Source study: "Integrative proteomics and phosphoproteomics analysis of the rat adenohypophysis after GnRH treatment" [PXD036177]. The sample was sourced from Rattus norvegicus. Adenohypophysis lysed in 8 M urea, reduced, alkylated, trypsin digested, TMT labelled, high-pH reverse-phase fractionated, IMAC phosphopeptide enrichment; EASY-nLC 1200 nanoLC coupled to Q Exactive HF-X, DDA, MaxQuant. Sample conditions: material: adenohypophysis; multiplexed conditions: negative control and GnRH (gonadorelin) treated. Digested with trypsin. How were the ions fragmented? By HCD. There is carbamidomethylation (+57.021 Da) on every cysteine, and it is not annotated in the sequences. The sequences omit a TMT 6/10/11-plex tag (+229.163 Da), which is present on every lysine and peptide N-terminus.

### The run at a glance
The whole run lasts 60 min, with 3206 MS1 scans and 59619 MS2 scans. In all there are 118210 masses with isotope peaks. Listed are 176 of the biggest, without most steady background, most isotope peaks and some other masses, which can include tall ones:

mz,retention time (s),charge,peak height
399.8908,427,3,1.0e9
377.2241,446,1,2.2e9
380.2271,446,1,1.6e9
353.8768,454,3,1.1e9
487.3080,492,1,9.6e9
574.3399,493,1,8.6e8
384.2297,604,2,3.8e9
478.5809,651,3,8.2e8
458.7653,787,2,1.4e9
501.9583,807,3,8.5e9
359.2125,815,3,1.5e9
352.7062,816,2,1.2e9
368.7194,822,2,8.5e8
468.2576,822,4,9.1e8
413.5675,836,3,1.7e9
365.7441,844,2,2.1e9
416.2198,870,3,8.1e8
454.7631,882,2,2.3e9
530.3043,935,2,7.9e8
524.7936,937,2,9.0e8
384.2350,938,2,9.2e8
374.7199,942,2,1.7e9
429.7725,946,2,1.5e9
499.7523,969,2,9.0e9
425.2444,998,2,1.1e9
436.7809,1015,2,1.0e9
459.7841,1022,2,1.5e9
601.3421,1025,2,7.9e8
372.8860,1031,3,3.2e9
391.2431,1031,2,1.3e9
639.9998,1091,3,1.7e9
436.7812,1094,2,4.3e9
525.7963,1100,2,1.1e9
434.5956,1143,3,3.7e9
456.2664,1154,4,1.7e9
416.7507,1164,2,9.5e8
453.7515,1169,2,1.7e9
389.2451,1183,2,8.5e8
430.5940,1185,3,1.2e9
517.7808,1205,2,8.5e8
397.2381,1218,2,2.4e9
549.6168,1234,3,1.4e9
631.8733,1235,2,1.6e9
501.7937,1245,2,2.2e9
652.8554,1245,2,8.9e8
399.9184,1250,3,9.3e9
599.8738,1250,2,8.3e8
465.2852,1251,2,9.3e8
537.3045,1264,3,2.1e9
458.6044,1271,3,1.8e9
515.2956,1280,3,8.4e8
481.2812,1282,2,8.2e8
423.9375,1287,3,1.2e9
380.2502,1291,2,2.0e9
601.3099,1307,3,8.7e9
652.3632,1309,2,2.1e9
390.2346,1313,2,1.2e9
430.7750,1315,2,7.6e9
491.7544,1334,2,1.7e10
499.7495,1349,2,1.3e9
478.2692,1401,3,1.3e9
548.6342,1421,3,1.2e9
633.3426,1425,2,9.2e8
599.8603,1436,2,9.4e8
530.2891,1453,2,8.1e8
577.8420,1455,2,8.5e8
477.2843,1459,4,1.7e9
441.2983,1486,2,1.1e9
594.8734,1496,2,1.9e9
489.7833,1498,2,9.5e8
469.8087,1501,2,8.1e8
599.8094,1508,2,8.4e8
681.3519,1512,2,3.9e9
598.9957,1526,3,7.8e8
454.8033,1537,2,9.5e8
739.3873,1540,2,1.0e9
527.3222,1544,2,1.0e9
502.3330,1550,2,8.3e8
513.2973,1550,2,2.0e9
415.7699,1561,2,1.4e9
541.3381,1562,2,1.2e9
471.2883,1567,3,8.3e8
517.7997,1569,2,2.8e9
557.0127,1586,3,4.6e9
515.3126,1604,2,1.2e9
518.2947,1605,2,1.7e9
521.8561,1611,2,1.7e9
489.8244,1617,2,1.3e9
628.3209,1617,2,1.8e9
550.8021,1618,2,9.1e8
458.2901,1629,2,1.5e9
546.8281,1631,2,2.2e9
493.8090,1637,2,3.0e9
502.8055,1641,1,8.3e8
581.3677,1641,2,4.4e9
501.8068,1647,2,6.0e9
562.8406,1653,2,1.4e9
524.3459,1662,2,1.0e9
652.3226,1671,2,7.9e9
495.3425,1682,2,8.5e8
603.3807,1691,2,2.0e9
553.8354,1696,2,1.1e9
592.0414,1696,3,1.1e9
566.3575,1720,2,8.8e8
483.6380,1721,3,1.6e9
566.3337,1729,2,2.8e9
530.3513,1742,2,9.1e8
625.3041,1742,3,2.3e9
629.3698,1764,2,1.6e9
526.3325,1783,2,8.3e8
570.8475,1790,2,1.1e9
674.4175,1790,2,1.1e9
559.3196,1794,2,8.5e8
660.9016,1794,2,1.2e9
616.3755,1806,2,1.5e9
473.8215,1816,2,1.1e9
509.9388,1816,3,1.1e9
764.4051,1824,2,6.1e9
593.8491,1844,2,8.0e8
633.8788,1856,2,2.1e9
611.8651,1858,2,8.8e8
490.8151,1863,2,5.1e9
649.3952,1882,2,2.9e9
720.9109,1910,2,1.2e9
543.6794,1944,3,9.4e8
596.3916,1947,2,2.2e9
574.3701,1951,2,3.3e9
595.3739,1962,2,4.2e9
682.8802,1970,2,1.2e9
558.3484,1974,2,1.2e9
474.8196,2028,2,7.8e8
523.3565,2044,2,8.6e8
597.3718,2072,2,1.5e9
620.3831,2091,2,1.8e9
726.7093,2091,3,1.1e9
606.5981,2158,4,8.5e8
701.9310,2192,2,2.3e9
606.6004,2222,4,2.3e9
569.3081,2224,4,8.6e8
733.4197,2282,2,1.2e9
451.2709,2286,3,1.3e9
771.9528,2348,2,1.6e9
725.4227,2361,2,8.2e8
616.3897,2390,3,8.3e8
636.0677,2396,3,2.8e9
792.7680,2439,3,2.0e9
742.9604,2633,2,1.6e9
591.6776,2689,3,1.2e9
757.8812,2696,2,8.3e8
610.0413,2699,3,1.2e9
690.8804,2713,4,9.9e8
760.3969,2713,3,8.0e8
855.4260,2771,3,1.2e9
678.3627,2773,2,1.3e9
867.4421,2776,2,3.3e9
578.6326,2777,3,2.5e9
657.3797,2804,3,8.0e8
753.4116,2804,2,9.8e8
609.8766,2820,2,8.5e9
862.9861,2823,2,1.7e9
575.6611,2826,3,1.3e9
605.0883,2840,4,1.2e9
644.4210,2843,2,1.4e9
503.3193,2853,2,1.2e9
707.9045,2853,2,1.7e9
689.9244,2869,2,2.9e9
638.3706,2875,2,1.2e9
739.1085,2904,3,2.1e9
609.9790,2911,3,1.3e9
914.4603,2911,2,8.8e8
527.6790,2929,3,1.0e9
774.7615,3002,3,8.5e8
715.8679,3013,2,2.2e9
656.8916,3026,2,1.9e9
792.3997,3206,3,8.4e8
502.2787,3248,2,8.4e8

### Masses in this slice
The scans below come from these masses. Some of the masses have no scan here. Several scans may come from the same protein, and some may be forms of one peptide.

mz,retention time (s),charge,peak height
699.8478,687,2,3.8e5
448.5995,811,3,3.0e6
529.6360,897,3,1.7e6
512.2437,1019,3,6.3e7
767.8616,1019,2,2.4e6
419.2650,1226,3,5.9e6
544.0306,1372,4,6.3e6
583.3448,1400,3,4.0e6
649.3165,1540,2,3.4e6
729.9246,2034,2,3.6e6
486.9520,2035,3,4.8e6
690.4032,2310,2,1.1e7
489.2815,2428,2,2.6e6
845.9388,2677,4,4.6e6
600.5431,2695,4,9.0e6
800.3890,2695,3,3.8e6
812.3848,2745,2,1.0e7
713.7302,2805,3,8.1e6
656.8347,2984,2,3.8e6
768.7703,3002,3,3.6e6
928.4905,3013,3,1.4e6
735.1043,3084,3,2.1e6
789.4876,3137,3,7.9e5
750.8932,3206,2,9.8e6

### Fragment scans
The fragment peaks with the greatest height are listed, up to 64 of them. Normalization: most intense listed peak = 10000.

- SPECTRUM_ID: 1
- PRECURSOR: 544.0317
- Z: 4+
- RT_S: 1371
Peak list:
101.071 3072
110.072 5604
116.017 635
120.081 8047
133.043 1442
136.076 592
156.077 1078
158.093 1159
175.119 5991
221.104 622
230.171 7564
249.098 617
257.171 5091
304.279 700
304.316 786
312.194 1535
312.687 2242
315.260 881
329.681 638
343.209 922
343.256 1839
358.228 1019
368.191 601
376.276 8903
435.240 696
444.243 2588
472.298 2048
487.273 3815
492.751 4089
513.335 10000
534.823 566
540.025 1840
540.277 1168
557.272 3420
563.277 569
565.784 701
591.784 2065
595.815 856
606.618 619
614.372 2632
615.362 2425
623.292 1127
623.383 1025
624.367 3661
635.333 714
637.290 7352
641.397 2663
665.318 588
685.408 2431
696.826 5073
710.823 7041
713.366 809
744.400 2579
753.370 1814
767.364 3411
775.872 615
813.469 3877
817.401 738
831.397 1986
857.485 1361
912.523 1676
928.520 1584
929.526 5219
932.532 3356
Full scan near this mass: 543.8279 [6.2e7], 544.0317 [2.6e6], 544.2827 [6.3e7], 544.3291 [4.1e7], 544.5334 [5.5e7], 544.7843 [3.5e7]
Candidates: not identified

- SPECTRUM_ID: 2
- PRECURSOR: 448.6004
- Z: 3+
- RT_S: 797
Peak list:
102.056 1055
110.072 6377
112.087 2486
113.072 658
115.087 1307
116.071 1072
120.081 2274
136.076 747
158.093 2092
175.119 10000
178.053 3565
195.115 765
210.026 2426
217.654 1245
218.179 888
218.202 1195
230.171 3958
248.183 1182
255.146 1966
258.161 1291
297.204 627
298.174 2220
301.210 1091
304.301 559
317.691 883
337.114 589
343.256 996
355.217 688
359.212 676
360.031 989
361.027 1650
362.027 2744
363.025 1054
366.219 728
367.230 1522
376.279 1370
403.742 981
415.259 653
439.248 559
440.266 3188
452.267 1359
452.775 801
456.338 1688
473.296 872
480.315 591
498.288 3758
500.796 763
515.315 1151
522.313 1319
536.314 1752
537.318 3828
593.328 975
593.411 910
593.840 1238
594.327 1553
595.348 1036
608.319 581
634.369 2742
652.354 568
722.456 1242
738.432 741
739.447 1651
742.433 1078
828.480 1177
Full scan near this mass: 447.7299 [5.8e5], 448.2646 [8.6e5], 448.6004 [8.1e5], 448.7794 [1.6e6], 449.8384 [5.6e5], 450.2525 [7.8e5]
Candidates:
1. ERPPPPPAPR picked at isotope +1: confident, 99%
Protein: Tudor domain-containing protein 7 (Tdrd7, Q9R1R4)
Labelled peaks: 175.12 (y1) | 440.27 (y4) | 537.32 (y5) | 634.37 (y6) | 317.69 (y6^2) | 366.22 (y7^2) | 828.48 (y8) | 359.21 (b1) | 515.32 (b2) | 258.16 (b2^2) | 355.22 (b4^2) | 403.74 (b5^2) | 452.27 (b6^2) | 500.80 (b7^2) | 536.31 (b8^2) | 158.09 (y1-17) | 255.15 (y2-17) | 498.29 (b2-17) | 595.35 (b3-17) | 298.17 (b3-17^2) | 195.12 (internal PP) | 102.06 (immonium E) | 112.09 (immonium R-17) | 230.17 (cleaved tag)

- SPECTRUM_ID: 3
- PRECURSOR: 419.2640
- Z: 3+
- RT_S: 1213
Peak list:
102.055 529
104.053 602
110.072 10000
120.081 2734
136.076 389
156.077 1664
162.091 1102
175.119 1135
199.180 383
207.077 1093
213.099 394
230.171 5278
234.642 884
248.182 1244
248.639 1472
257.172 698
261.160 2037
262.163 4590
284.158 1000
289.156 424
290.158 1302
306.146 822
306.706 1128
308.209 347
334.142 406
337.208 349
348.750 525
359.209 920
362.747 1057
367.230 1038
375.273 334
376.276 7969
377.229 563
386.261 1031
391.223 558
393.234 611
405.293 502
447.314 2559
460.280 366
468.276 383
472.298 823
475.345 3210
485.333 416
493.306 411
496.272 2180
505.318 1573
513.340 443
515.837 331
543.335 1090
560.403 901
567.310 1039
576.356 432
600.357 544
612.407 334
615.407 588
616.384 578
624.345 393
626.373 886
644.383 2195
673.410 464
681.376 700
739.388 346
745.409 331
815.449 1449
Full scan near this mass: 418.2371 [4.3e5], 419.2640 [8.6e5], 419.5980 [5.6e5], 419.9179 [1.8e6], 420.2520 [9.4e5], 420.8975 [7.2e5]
Candidates:
1. IEATHVK: probable, 95%
Protein: polynucleotide adenylyltransferase (Papolg, A6JQ80)
Labelled peaks: 376.28 (y1) | 475.35 (y2) | 612.41 (y3) | 306.71 (y3^2) | 472.30 (b2) | 543.34 (b3) | 644.38 (b4) | 391.22 (b5^2) | 626.37 (b4-18) | 616.38 (a4) | 102.06 (immonium E) | 110.07 (immonium H) | 230.17 (cleaved tag)

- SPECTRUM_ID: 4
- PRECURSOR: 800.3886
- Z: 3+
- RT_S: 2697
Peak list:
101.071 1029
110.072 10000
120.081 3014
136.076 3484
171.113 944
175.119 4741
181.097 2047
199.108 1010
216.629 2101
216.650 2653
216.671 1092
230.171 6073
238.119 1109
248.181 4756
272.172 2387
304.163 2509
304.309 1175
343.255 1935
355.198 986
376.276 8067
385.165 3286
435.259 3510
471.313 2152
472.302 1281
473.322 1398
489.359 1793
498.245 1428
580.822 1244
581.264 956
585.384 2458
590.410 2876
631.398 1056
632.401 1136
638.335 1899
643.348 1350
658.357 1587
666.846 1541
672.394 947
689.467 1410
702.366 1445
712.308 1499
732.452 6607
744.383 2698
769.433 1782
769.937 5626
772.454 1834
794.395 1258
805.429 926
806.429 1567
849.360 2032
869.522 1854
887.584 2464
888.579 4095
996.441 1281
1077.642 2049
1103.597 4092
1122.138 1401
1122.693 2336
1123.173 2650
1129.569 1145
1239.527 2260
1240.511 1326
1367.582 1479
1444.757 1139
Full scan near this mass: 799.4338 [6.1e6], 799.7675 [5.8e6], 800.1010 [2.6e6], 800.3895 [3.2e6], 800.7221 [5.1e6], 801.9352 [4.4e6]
Candidates:
1. IELFHYQDGAFHMQYDR: confident, 99%
Protein: Protein disulfide-isomerase A5 (Pdia5, Q5I0H9)
Labelled peaks: 175.12 (y1) | 581.26 (y4) | 712.31 (y5) | 996.44 (y7) | 1239.53 (y10) | 1367.58 (y11) | 343.26 (b1) | 472.30 (b2) | 585.38 (b3) | 732.45 (b4) | 869.52 (b5) | 435.26 (b5^2) | 580.82 (b7^2) | 638.34 (b8^2) | 666.85 (b9^2) | 702.37 (b10^2) | 794.40 (precursor-18^3) | 101.07 (immonium Q) | 110.07 (immonium H) | 120.08 (immonium F) | 136.08 (immonium Y) | 230.17 (cleaved tag)

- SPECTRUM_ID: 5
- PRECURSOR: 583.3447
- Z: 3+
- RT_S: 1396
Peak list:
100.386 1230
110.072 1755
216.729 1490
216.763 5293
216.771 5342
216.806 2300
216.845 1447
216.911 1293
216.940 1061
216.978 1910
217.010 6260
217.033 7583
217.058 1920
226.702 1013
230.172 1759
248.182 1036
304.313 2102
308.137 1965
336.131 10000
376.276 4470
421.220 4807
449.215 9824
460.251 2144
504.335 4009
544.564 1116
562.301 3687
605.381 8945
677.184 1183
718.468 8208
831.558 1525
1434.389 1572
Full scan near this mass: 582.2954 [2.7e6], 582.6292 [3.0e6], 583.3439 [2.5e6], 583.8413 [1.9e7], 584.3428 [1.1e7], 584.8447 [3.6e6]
Candidates: no peptide assigned

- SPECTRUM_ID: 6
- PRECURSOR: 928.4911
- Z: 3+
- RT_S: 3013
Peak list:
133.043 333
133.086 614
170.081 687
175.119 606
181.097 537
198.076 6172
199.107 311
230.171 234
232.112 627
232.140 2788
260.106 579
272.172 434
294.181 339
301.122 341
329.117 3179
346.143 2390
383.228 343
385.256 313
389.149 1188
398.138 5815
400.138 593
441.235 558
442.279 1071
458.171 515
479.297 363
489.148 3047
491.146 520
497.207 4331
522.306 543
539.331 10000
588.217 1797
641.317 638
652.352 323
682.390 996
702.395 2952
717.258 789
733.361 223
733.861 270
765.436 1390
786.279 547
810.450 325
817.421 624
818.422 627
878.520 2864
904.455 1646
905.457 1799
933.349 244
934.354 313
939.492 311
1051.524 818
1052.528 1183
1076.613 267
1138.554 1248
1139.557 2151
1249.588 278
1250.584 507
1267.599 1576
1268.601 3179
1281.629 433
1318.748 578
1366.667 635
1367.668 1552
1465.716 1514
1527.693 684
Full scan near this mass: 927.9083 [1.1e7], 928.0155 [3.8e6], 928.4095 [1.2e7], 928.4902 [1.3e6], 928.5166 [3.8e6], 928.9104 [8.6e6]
Candidates:
1. FTSSLLPTLEPSPNMEQPAELPR: probable, 90%
Protein: Coronin-7 (Coro7, O35828)
Labelled peaks: 175.12 (y1) | 272.17 (y2) | 385.26 (y3) | 682.39 (y6) | 810.45 (y7) | 939.49 (y8) | 1281.63 (y11) | 641.32 (y11^2) | 1465.72 (y13) | 733.36 (y13^2) | 652.35 (b4) | 765.44 (b5) | 878.52 (b6) | 1076.61 (b8) | 1318.75 (b10) | 1052.53 (y9-18) | 230.17 (cleaved tag) | 733.86 (y13^2 13C)

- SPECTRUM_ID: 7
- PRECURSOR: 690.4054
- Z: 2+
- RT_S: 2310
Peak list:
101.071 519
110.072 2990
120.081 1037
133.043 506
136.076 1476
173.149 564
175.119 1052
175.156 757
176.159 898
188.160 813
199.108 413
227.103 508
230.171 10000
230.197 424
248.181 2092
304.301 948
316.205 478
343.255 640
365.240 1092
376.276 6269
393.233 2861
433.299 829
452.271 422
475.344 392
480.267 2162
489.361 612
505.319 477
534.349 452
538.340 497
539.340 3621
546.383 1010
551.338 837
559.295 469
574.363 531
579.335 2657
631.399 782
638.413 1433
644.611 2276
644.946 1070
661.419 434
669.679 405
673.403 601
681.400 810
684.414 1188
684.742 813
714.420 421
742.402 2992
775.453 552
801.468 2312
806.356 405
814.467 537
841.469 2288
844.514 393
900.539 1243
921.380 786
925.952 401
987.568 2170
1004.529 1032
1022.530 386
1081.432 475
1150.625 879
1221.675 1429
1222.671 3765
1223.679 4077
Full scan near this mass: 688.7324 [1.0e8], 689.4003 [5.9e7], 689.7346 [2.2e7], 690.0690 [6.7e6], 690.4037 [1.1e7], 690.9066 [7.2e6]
Candidates:
1. YSVYVYK: confident, 99%
Protein: Histone H2B type 1 (Q00715)
Labelled peaks: 376.28 (y1) | 539.34 (y2) | 638.41 (y3) | 801.47 (y4) | 900.54 (y5) | 987.57 (y6) | 393.23 (b1) | 480.27 (b2) | 579.34 (b3) | 742.40 (b4) | 841.47 (b5) | 1004.53 (b6) | 365.24 (a1) | 452.27 (a2) | 551.34 (a3) | 681.40 (precursor-18^2) | 136.08 (immonium Y) | 230.17 (cleaved tag)

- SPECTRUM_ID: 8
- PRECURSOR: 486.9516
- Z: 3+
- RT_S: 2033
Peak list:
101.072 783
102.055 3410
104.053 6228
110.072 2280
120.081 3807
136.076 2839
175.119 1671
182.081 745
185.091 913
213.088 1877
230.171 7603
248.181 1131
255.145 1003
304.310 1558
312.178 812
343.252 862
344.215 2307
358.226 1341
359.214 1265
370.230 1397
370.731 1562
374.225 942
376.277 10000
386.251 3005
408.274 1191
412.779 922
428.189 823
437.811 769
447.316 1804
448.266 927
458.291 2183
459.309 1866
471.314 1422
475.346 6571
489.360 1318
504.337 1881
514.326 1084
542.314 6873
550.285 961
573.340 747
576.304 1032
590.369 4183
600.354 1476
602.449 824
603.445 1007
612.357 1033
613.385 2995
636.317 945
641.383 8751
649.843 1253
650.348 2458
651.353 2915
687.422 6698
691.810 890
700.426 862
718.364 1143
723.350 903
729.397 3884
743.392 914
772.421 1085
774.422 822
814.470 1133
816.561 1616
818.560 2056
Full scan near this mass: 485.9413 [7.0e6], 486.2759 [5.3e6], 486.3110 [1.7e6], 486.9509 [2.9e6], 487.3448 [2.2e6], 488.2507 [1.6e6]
Candidates:
1. GSPAVMPDVK: confident, 99%
Protein: Tudor domain-containing protein 7 (Tdrd7, Q9R1R4)
Labelled peaks: 376.28 (y1) | 475.35 (y2) | 590.37 (y3) | 687.42 (y4) | 344.22 (y4^2) | 374.23 (b2) | 542.31 (b4) | 641.38 (b5) | 772.42 (b6) | 573.34 (y3-17) | 613.39 (a5) | 104.05 (immonium M) | 230.17 (cleaved tag)

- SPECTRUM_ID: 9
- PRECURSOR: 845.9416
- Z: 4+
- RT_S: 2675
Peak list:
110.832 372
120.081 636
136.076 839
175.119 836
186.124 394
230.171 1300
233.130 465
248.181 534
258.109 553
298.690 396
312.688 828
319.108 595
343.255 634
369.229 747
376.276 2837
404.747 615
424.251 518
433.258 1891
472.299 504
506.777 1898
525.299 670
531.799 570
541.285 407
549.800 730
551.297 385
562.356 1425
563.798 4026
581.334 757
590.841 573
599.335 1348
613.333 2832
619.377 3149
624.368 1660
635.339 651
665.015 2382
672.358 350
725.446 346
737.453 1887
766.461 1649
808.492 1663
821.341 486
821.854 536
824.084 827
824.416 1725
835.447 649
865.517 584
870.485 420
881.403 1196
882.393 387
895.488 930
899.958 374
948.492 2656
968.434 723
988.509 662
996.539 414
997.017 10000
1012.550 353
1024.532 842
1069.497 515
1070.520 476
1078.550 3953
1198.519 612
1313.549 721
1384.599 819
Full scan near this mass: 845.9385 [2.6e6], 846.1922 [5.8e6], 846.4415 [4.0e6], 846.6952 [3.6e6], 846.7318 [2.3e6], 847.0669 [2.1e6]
Candidates:
1. GHTVLAGM(ox)NVYPPEFENIKEEYNVR: confident, 99%
Protein: Protein disulfide-isomerase A5 (Pdia5, Q5I0H9)
Labelled peaks: 175.12 (y1) | 551.30 (y4) | 835.45 (y11^2) | 899.96 (y12^2) | 948.49 (y13^2) | 997.02 (y14^2) | 665.02 (y14^3) | 1078.55 (y15^2) | 424.25 (b2) | 525.30 (b3) | 624.37 (b4) | 312.69 (b4^2) | 737.45 (b5) | 369.23 (b5^2) | 808.49 (b6) | 404.75 (b6^2) | 865.52 (b7) | 433.26 (b7^2) | 1012.55 (b8) | 506.78 (b8^2) | 563.80 (b9^2) | 613.33 (b10^2) | 988.51 (y14-17^2) | 319.11 (internal GM(ox)N) | 120.08 (immonium F) | 136.08 (immonium Y) | 230.17 (cleaved tag)

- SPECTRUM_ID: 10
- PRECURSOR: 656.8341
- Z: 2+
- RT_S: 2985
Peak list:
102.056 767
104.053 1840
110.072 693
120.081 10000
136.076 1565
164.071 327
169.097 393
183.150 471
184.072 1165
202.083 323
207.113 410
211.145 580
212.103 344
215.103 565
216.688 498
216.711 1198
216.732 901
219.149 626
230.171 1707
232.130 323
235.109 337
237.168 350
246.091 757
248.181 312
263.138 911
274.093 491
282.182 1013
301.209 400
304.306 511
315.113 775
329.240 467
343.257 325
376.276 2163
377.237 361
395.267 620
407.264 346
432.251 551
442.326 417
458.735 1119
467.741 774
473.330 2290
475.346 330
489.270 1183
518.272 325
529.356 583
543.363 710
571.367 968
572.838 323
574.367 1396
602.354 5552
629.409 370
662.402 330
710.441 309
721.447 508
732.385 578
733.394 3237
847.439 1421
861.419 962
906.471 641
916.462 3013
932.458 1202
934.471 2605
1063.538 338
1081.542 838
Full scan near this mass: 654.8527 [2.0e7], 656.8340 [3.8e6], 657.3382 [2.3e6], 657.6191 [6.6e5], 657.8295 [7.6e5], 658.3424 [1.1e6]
Candidates:
1. AMGIMNSFVN: confident, 99%
Protein: Histone H2B type 1 (Q00715)
Labelled peaks: 232.13 (y2) | 301.21 (b1) | 432.25 (b2) | 489.27 (b3) | 602.35 (b4) | 733.39 (b5) | 847.44 (b6) | 934.47 (b7) | 1081.54 (b8) | 215.10 (y2-17) | 916.46 (b7-18) | 1063.54 (b8-18) | 906.47 (a7) | 184.07 (internal NS-18) | 202.08 (internal NS) | 207.11 (internal SF-28) | 235.11 (internal SF) | 246.09 (internal MN) | 104.05 (immonium M) | 120.08 (immonium F) | 230.17 (cleaved tag)

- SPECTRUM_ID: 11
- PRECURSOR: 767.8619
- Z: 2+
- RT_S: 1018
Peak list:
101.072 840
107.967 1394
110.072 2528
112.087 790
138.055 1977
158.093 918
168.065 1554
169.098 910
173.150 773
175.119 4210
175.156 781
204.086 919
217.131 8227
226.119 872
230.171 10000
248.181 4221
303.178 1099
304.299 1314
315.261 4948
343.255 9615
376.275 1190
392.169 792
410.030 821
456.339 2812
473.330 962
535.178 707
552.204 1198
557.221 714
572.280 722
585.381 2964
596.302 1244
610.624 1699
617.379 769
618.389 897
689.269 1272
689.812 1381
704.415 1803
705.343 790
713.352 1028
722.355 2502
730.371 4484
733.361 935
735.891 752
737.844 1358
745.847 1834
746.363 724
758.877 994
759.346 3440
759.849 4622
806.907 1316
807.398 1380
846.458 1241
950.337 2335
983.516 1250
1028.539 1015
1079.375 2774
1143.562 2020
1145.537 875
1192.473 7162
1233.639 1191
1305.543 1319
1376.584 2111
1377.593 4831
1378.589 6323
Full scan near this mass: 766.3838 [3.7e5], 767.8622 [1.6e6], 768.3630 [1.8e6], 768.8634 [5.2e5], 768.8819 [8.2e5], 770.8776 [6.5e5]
Candidates:
1. IIECTHCGCR: confident, 99%
Protein: Protein BUD31 homolog (Bud31, O70454)
Labelled peaks: 175.12 (y1) | 392.17 (y3) | 552.20 (y4) | 689.27 (y5) | 950.34 (y7) | 1079.38 (y8) | 1192.47 (y9) | 343.26 (b1) | 456.34 (b2) | 585.38 (b3) | 846.46 (b5) | 983.52 (b6) | 1143.56 (b7) | 572.28 (b7^2) | 158.09 (y1-17) | 535.18 (y4-17) | 315.26 (a1) | 759.35 (precursor-17^2) | 110.07 (immonium H) | 112.09 (immonium R-17) | 230.17 (cleaved tag) | 759.85 (precursor-17^2 13C)

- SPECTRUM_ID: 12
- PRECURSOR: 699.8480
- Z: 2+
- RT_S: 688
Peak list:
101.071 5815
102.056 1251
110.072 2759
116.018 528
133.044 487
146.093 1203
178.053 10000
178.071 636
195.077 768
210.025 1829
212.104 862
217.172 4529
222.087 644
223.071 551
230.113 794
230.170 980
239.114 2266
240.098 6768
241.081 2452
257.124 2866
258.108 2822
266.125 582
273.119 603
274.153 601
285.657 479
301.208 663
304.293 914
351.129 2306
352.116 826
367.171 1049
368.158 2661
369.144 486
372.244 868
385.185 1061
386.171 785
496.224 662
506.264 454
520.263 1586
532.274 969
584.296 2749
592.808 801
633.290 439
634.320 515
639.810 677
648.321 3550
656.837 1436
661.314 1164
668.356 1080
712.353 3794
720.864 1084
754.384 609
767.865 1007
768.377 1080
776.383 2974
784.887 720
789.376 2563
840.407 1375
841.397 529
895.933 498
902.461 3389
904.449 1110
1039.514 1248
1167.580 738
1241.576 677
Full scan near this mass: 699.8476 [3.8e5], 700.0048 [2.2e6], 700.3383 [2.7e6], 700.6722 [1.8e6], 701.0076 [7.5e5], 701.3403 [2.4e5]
Candidates: not identified

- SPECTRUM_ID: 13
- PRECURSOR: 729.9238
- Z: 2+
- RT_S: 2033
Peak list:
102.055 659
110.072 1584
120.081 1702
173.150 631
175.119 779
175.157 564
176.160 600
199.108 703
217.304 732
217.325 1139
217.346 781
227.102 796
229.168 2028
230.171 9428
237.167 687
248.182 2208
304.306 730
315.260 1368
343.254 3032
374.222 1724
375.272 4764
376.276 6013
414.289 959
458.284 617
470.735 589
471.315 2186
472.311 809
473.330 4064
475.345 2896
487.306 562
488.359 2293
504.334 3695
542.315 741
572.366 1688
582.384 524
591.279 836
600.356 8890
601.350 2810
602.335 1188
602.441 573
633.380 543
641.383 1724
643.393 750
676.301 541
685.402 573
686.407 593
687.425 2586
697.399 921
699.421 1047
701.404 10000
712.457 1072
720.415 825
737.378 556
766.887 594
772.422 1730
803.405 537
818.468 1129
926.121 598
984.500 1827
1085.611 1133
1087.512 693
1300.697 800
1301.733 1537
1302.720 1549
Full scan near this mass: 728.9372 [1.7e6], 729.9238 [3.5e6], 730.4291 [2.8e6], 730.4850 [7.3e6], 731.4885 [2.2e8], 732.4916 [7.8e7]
Same neutral mass as scan 8, in a different charge state and at about the same time. Recurring here: that scan's b2, b4, b5, b6, y1, y2 and y4.
Candidates:
1. GSPAVMPDVK: confident, 99%
Protein: Tudor domain-containing protein 7 (Tdrd7, Q9R1R4)
Labelled peaks: 376.28 (y1) | 475.35 (y2) | 687.43 (y4) | 818.47 (y5) | 374.22 (b2) | 542.32 (b4) | 641.38 (b5) | 772.42 (b6) | 984.50 (b8) | 572.37 (y3-18) | 230.17 (cleaved tag)

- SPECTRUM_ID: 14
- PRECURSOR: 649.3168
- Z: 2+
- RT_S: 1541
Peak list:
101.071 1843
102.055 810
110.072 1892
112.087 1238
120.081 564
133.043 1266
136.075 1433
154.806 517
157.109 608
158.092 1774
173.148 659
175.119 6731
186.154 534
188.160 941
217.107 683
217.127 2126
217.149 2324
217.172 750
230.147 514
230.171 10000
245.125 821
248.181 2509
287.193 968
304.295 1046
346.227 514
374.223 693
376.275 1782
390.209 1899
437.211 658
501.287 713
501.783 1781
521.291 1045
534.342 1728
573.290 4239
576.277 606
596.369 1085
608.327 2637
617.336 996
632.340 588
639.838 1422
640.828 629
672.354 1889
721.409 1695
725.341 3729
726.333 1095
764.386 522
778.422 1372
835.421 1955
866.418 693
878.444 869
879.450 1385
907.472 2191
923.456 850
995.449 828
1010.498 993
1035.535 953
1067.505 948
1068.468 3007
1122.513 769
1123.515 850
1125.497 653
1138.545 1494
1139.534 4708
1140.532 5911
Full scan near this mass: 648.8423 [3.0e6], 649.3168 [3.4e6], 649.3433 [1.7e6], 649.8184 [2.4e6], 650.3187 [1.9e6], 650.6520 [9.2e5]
Candidates:
1. PMDVYCQR: probable, 95%
Protein: Inositol polyphosphate-5-phosphatase F (Inpp5f, A0A8I5ZLP4)
Labelled peaks: 175.12 (y1) | 725.34 (y5) | 573.29 (b3) | 672.35 (b4) | 835.42 (b5) | 995.45 (b6) | 1123.52 (b7) | 157.11 (y1-18) | 158.09 (y1-17) | 101.07 (immonium Q) | 112.09 (immonium R-17) | 133.04 (immonium C(cam)) | 136.08 (immonium Y) | 230.17 (cleaved tag)

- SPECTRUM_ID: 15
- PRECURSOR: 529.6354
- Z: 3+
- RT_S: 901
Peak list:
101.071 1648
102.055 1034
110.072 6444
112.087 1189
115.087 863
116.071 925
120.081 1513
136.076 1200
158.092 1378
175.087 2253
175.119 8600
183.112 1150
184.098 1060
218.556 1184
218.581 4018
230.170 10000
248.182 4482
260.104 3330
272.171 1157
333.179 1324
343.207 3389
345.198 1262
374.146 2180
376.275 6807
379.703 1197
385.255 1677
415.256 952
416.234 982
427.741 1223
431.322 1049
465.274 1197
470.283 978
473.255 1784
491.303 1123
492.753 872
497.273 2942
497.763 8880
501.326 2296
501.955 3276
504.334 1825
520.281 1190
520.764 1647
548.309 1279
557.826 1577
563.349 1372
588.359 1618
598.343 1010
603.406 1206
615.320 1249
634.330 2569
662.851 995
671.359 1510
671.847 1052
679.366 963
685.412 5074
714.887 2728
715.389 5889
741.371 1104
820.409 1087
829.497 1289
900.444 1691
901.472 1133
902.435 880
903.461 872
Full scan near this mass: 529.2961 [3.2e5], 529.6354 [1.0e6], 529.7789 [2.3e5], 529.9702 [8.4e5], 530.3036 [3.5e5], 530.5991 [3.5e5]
Candidates:
1. NEERPEVQK: probable, 90%
Protein: Palmitoyltransferase ZDHHC15 (Zdhhc15, Q2TGJ4)
Labelled peaks: 376.28 (y1) | 504.33 (y2) | 603.41 (y3) | 829.50 (y5) | 415.26 (y5^2) | 557.83 (y7^2) | 473.26 (b2) | 379.70 (b4^2) | 492.75 (b6^2) | 741.37 (b4-17) | 101.07 (immonium Q) | 102.06 (immonium E) | 112.09 (immonium R-17) | 230.17 (cleaved tag)

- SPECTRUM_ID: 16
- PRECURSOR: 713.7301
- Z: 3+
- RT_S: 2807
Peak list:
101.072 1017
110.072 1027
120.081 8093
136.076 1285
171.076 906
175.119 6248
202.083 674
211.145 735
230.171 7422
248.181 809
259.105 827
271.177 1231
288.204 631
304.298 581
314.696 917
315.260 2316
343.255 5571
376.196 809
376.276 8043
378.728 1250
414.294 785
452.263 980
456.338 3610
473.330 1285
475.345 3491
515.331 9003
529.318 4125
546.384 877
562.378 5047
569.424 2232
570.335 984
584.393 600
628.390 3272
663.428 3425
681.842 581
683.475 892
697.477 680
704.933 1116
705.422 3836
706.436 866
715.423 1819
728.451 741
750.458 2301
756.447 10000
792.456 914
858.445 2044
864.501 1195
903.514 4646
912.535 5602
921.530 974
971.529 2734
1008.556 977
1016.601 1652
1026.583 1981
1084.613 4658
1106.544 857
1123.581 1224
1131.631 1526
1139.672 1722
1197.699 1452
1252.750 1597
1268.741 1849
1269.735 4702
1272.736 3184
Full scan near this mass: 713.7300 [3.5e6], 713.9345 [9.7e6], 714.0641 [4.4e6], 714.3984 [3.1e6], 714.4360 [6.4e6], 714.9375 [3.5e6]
Candidates:
1. ALDVQFLDSGNSTSVK: confident, 98%
Protein: Tudor domain-containing protein 7 (Tdrd7, Q9R1R4)
Labelled peaks: 376.28 (y1) | 475.35 (y2) | 562.38 (y3) | 663.43 (y4) | 750.46 (y5) | 864.50 (y6) | 921.53 (y7) | 1008.56 (y8) | 1123.58 (y9) | 414.29 (b2) | 529.32 (b3) | 628.39 (b4) | 756.45 (b5) | 903.51 (b6) | 1016.60 (b7) | 1131.63 (b8) | 452.26 (y7-18^2) | 1106.54 (y9-17) | 728.45 (a5) | 259.11 (internal SGN) | 101.07 (immonium Q) | 120.08 (immonium F) | 230.17 (cleaved tag)

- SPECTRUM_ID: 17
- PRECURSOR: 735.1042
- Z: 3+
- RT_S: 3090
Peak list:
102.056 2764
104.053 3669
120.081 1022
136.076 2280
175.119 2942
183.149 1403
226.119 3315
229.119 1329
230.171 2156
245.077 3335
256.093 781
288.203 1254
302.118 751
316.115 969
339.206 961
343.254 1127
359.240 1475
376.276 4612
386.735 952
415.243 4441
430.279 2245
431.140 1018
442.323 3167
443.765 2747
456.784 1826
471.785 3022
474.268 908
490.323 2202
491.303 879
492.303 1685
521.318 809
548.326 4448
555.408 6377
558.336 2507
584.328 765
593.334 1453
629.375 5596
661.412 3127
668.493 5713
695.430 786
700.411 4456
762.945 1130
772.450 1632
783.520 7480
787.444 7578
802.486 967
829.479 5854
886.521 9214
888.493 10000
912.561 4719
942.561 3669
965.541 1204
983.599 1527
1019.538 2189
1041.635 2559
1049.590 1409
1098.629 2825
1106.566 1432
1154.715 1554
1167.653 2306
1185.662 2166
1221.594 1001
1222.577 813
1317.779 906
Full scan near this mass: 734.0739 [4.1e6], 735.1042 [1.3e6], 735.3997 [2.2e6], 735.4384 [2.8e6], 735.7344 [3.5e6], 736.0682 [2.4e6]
Candidates:
1. FLPGQGLVLYPQIGDK: confident, 99%
Protein: Ephrin-B2 (Efnb2, A6IWT6)
Labelled peaks: 376.28 (y1) | 491.30 (y2) | 548.33 (y3) | 661.41 (y4) | 886.52 (y6) | 443.77 (y6^2) | 1049.59 (y7) | 490.32 (b2) | 772.45 (b5) | 829.48 (b6) | 942.56 (b7) | 1041.64 (b8) | 1154.72 (b9) | 1317.78 (b10) | 120.08 (immonium F) | 136.08 (immonium Y) | 230.17 (cleaved tag)
Probable co-eluting peptide: IVILDEADSMTSAAQAALR, charge 3, m/z 735.40; its peaks: 175.12 (y1) | 288.20 (y2) | 359.24 (y3) | 430.28 (y4) | 442.32 (b2) | 555.41 (b3) | 558.34 (y5) | 629.38 (y6) | 668.49 (b4) | 700.41 (y7) | 783.52 (b5) | 787.44 (y8) | 888.49 (y9) | 912.56 (b6) | 983.60 (b7) | 1019.54 (y10) | 1098.63 (b8) | 1106.57 (y11) | 1185.66 (b9) | 1221.59 (y12)

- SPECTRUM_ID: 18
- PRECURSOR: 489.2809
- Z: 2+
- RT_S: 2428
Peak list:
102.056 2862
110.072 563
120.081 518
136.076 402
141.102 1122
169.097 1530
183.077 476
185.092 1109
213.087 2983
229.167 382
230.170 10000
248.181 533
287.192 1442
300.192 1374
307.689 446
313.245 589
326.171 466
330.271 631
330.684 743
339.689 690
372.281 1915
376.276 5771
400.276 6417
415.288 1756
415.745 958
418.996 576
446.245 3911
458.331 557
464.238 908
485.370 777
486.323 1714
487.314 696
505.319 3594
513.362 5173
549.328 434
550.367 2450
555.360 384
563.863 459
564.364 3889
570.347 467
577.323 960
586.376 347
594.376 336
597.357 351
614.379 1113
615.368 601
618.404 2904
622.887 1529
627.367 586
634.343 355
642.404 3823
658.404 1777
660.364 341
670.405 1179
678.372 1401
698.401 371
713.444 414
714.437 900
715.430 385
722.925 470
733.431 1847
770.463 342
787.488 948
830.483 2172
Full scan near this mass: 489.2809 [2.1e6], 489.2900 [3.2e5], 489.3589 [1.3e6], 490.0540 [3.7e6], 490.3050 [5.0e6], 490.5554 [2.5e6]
Candidates:
1. SM(ox)LTPAL: probable, 90%
Protein: Serine hydrolase RBBP9 (Rbbp9, O88350)
Labelled peaks: 300.19 (y3) | 464.24 (b2) | 577.32 (b3) | 678.37 (b4) | 597.36 (y6-64) | 660.36 (b4-18) | 549.33 (a3) | 230.17 (cleaved tag)
Probable co-eluting peptide: GLLEAGKPDLEK, charge 4, m/z 490.05; its peaks: 376.28 (y1) | 400.28 (b2) | 505.32 (y2) | 513.36 (b3) | 618.40 (y3) | 642.40 (b4) | 713.44 (b5) | 733.43 (y4) | 770.46 (b6) | 830.48 (y5)

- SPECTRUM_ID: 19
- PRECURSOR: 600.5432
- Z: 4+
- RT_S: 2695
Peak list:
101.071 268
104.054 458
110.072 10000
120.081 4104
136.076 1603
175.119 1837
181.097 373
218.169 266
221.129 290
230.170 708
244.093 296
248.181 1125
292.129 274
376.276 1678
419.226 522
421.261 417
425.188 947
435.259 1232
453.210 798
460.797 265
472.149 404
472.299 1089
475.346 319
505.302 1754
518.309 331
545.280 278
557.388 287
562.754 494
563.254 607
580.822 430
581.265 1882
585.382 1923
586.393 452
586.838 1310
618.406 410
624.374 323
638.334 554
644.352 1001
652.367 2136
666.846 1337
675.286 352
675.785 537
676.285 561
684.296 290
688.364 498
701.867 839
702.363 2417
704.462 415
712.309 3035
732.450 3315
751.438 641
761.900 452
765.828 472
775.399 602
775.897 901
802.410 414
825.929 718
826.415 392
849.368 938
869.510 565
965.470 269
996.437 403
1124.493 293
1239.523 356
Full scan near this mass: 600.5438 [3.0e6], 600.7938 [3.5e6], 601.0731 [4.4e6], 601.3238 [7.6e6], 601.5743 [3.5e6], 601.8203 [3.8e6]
Same neutral mass as scan 4, at another charge and at about the same time. The peaks in common include that scan's b8^2, b9^2, b10^2, y1, y4, y5, y7 and y10.
Candidates:
1. IELFHYQDGAFHMQYDR: confident, 99%
Protein: Protein disulfide-isomerase A5 (Pdia5, Q5I0H9)
Labelled peaks: 175.12 (y1) | 453.21 (y3) | 581.27 (y4) | 712.31 (y5) | 849.37 (y6) | 425.19 (y6^2) | 996.44 (y7) | 1124.49 (y9) | 562.75 (y9^2) | 1239.52 (y10) | 684.30 (y11^2) | 765.83 (y12^2) | 472.30 (b2) | 585.38 (b3) | 732.45 (b4) | 869.51 (b5) | 435.26 (b5^2) | 580.82 (b7^2) | 638.33 (b8^2) | 666.85 (b9^2) | 702.36 (b10^2) | 775.90 (b11^2) | 563.25 (y4-18) | 675.29 (y11-18^2) | 675.79 (y11-17^2) | 965.47 (b14-17^2) | 557.39 (a3) | 244.09 (internal QD) | 292.13 (internal YQ) | 101.07 (immonium Q) | 104.05 (immonium M) | 110.07 (immonium H) | 120.08 (immonium F) | 136.08 (immonium Y) | 230.17 (cleaved tag) | 676.29 (y11-17^2 13C)

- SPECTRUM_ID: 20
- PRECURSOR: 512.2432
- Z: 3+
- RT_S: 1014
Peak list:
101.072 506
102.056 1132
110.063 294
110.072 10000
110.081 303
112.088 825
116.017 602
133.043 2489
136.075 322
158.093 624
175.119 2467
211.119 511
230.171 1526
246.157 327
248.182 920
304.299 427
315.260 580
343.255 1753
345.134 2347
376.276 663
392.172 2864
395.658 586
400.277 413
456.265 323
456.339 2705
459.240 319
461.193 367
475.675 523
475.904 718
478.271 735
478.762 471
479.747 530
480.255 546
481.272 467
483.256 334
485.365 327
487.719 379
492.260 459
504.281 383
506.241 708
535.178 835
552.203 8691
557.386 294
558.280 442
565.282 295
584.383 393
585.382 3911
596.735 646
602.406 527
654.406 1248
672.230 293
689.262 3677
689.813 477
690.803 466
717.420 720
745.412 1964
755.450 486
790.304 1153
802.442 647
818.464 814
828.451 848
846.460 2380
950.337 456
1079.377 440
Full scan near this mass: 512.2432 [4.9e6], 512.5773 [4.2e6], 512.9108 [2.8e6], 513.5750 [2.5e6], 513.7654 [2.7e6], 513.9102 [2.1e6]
Same neutral mass as scan 11, at another charge and at about the same time. Shared peaks include scan 11's b3, b5, y1, y3, y4, y5, y7 and y8.
Candidates:
1. IIECTHCGCR: confident, 99%
Protein: Protein BUD31 homolog (Bud31, O70454)
Labelled peaks: 175.12 (y1) | 392.17 (y3) | 552.20 (y4) | 689.26 (y5) | 345.13 (y5^2) | 790.30 (y6) | 395.66 (y6^2) | 950.34 (y7) | 475.68 (y7^2) | 1079.38 (y8) | 596.74 (y9^2) | 343.26 (b1) | 456.34 (b2) | 585.38 (b3) | 745.41 (b4) | 846.46 (b5) | 492.26 (b6^2) | 158.09 (y1-17) | 535.18 (y4-17) | 672.23 (y5-17) | 828.45 (b5-18) | 483.26 (b6-18^2) | 315.26 (a1) | 557.39 (a3) | 717.42 (a4) | 818.46 (a5) | 506.24 (precursor-18^3) | 102.06 (immonium E) | 110.07 (immonium H) | 112.09 (immonium R-17) | 133.04 (immonium C(cam)) | 230.17 (cleaved tag)

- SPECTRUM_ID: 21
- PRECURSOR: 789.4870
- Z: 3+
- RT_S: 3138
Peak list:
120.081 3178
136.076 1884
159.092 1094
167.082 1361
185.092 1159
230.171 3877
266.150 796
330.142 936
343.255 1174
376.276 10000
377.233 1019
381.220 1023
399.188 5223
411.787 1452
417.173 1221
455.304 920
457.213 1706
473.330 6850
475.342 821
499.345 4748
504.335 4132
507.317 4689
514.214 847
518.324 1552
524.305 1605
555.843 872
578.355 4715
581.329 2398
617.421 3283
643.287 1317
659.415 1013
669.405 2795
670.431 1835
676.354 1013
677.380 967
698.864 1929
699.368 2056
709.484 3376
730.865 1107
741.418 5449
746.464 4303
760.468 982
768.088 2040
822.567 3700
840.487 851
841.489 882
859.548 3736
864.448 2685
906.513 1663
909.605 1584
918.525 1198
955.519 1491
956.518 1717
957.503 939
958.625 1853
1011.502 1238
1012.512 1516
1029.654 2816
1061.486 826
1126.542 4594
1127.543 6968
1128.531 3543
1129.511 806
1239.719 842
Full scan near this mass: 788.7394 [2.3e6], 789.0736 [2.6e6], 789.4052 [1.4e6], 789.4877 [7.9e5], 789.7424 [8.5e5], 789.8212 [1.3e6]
Candidates:
1. VAVPLLSSGGQVAVLELQK: confident, 99%
Protein: Coronin-7 (Coro7, O35828)
Labelled peaks: 376.28 (y1) | 504.34 (y2) | 617.42 (y3) | 746.46 (y4) | 859.55 (y5) | 958.63 (y6) | 1029.65 (y7) | 499.35 (b3) | 709.48 (b5) | 822.57 (b6) | 909.61 (b7) | 330.14 (internal SGGQ) | 230.17 (cleaved tag)

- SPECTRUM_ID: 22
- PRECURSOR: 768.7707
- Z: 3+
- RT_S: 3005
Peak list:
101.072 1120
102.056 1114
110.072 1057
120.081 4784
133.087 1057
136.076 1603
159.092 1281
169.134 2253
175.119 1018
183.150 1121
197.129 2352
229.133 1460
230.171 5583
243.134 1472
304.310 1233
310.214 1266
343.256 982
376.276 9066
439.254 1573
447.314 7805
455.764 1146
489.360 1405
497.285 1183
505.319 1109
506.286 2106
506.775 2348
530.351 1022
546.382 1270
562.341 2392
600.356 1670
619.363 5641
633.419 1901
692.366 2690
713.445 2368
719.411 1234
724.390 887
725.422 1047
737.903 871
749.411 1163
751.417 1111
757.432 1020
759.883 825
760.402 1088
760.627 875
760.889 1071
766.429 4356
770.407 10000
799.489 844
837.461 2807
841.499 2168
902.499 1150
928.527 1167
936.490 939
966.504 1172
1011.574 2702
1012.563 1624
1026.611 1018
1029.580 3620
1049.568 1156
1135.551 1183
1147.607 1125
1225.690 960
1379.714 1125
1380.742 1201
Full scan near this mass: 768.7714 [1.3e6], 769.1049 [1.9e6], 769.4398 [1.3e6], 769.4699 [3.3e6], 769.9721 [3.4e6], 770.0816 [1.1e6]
Candidates:
1. EQLLQSTPVLEAFGN(deam)AK: confident, 99%
Protein: Unconventional myosin-Ib (Myo1b, Q05096)
Labelled peaks: 376.28 (y1) | 447.31 (y2) | 562.34 (y3) | 619.36 (y4) | 766.43 (y5) | 837.46 (y6) | 966.50 (y7) | 600.36 (b3) | 713.45 (b4) | 841.50 (b5) | 928.53 (b6) | 1029.58 (b7) | 1225.69 (b9) | 749.41 (y5-17) | 1011.57 (b7-18) | 1012.56 (b7-17) | 169.13 (internal PV-28) | 197.13 (internal PV) | 243.13 (internal LE) | 310.21 (internal PVL) | 439.25 (internal PVLE) | 101.07 (immonium Q) | 102.06 (immonium E) | 120.08 (immonium F) | 230.17 (cleaved tag)

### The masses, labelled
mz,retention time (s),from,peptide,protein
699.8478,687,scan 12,unlabelled,-
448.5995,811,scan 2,ERPPPPPAPR picked at isotope +1,Tdrd7
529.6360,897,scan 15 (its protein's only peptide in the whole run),NEERPEVQK,Zdhhc15 (rests on one peptide)
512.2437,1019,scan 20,IIECTHCGCR,Bud31
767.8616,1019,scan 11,IIECTHCGCR,Bud31
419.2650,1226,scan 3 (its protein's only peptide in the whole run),IEATHVK,Papolg (rests on one peptide)
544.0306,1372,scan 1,unlabelled,-
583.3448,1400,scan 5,unlabelled,-
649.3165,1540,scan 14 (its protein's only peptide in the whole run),PMDVYCQR,Inpp5f (rests on one peptide)
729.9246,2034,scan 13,GSPAVMPDVK,Tdrd7
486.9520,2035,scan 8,GSPAVMPDVK,Tdrd7
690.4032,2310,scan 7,YSVYVYK,Histone H2B type 1 (Q00715)
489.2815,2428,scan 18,SM(ox)LTPAL,Rbbp9
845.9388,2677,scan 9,GHTVLAGM(ox)NVYPPEFENIKEEYNVR,Pdia5
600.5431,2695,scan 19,IELFHYQDGAFHMQYDR,Pdia5
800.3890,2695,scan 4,IELFHYQDGAFHMQYDR,Pdia5
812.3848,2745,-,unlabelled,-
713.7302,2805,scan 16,ALDVQFLDSGNSTSVK,Tdrd7
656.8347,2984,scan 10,AMGIMNSFVN,Histone H2B type 1 (Q00715)
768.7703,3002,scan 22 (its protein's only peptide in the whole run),EQLLQSTPVLEAFGN(deam)AK,Myo1b (rests on one peptide)
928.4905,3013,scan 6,FTSSLLPTLEPSPNMEQPAELPR,Coro7
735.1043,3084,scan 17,FLPGQGLVLYPQIGDK,Efnb2
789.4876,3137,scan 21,VAVPLLSSGGQVAVLELQK,Coro7
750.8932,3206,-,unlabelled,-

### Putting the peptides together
- Scans 2, 8, 13 and 16: 3 peptides of Tudor domain-containing protein 7 (Tdrd7, Q9R1R4). These scans cover residues 332-341, 348-357 and 746-761 of its 1113 residues.
- Scans 4, 9 and 19: 2 peptides of Protein disulfide-isomerase A5 (Pdia5, Q5I0H9). These scans cover residues 106-122 and 199-223 of its 517 residues.
- Scans 6 and 21: 2 peptides of Coronin-7 (Coro7, O35828). These scans cover residues 395-417 and 508-526 of its 922 residues.
- Scans 7 and 10: 2 peptides of Histone H2B type 1 (Q00715). These scans cover residues 38-44 and 59-68 of its 125 residues.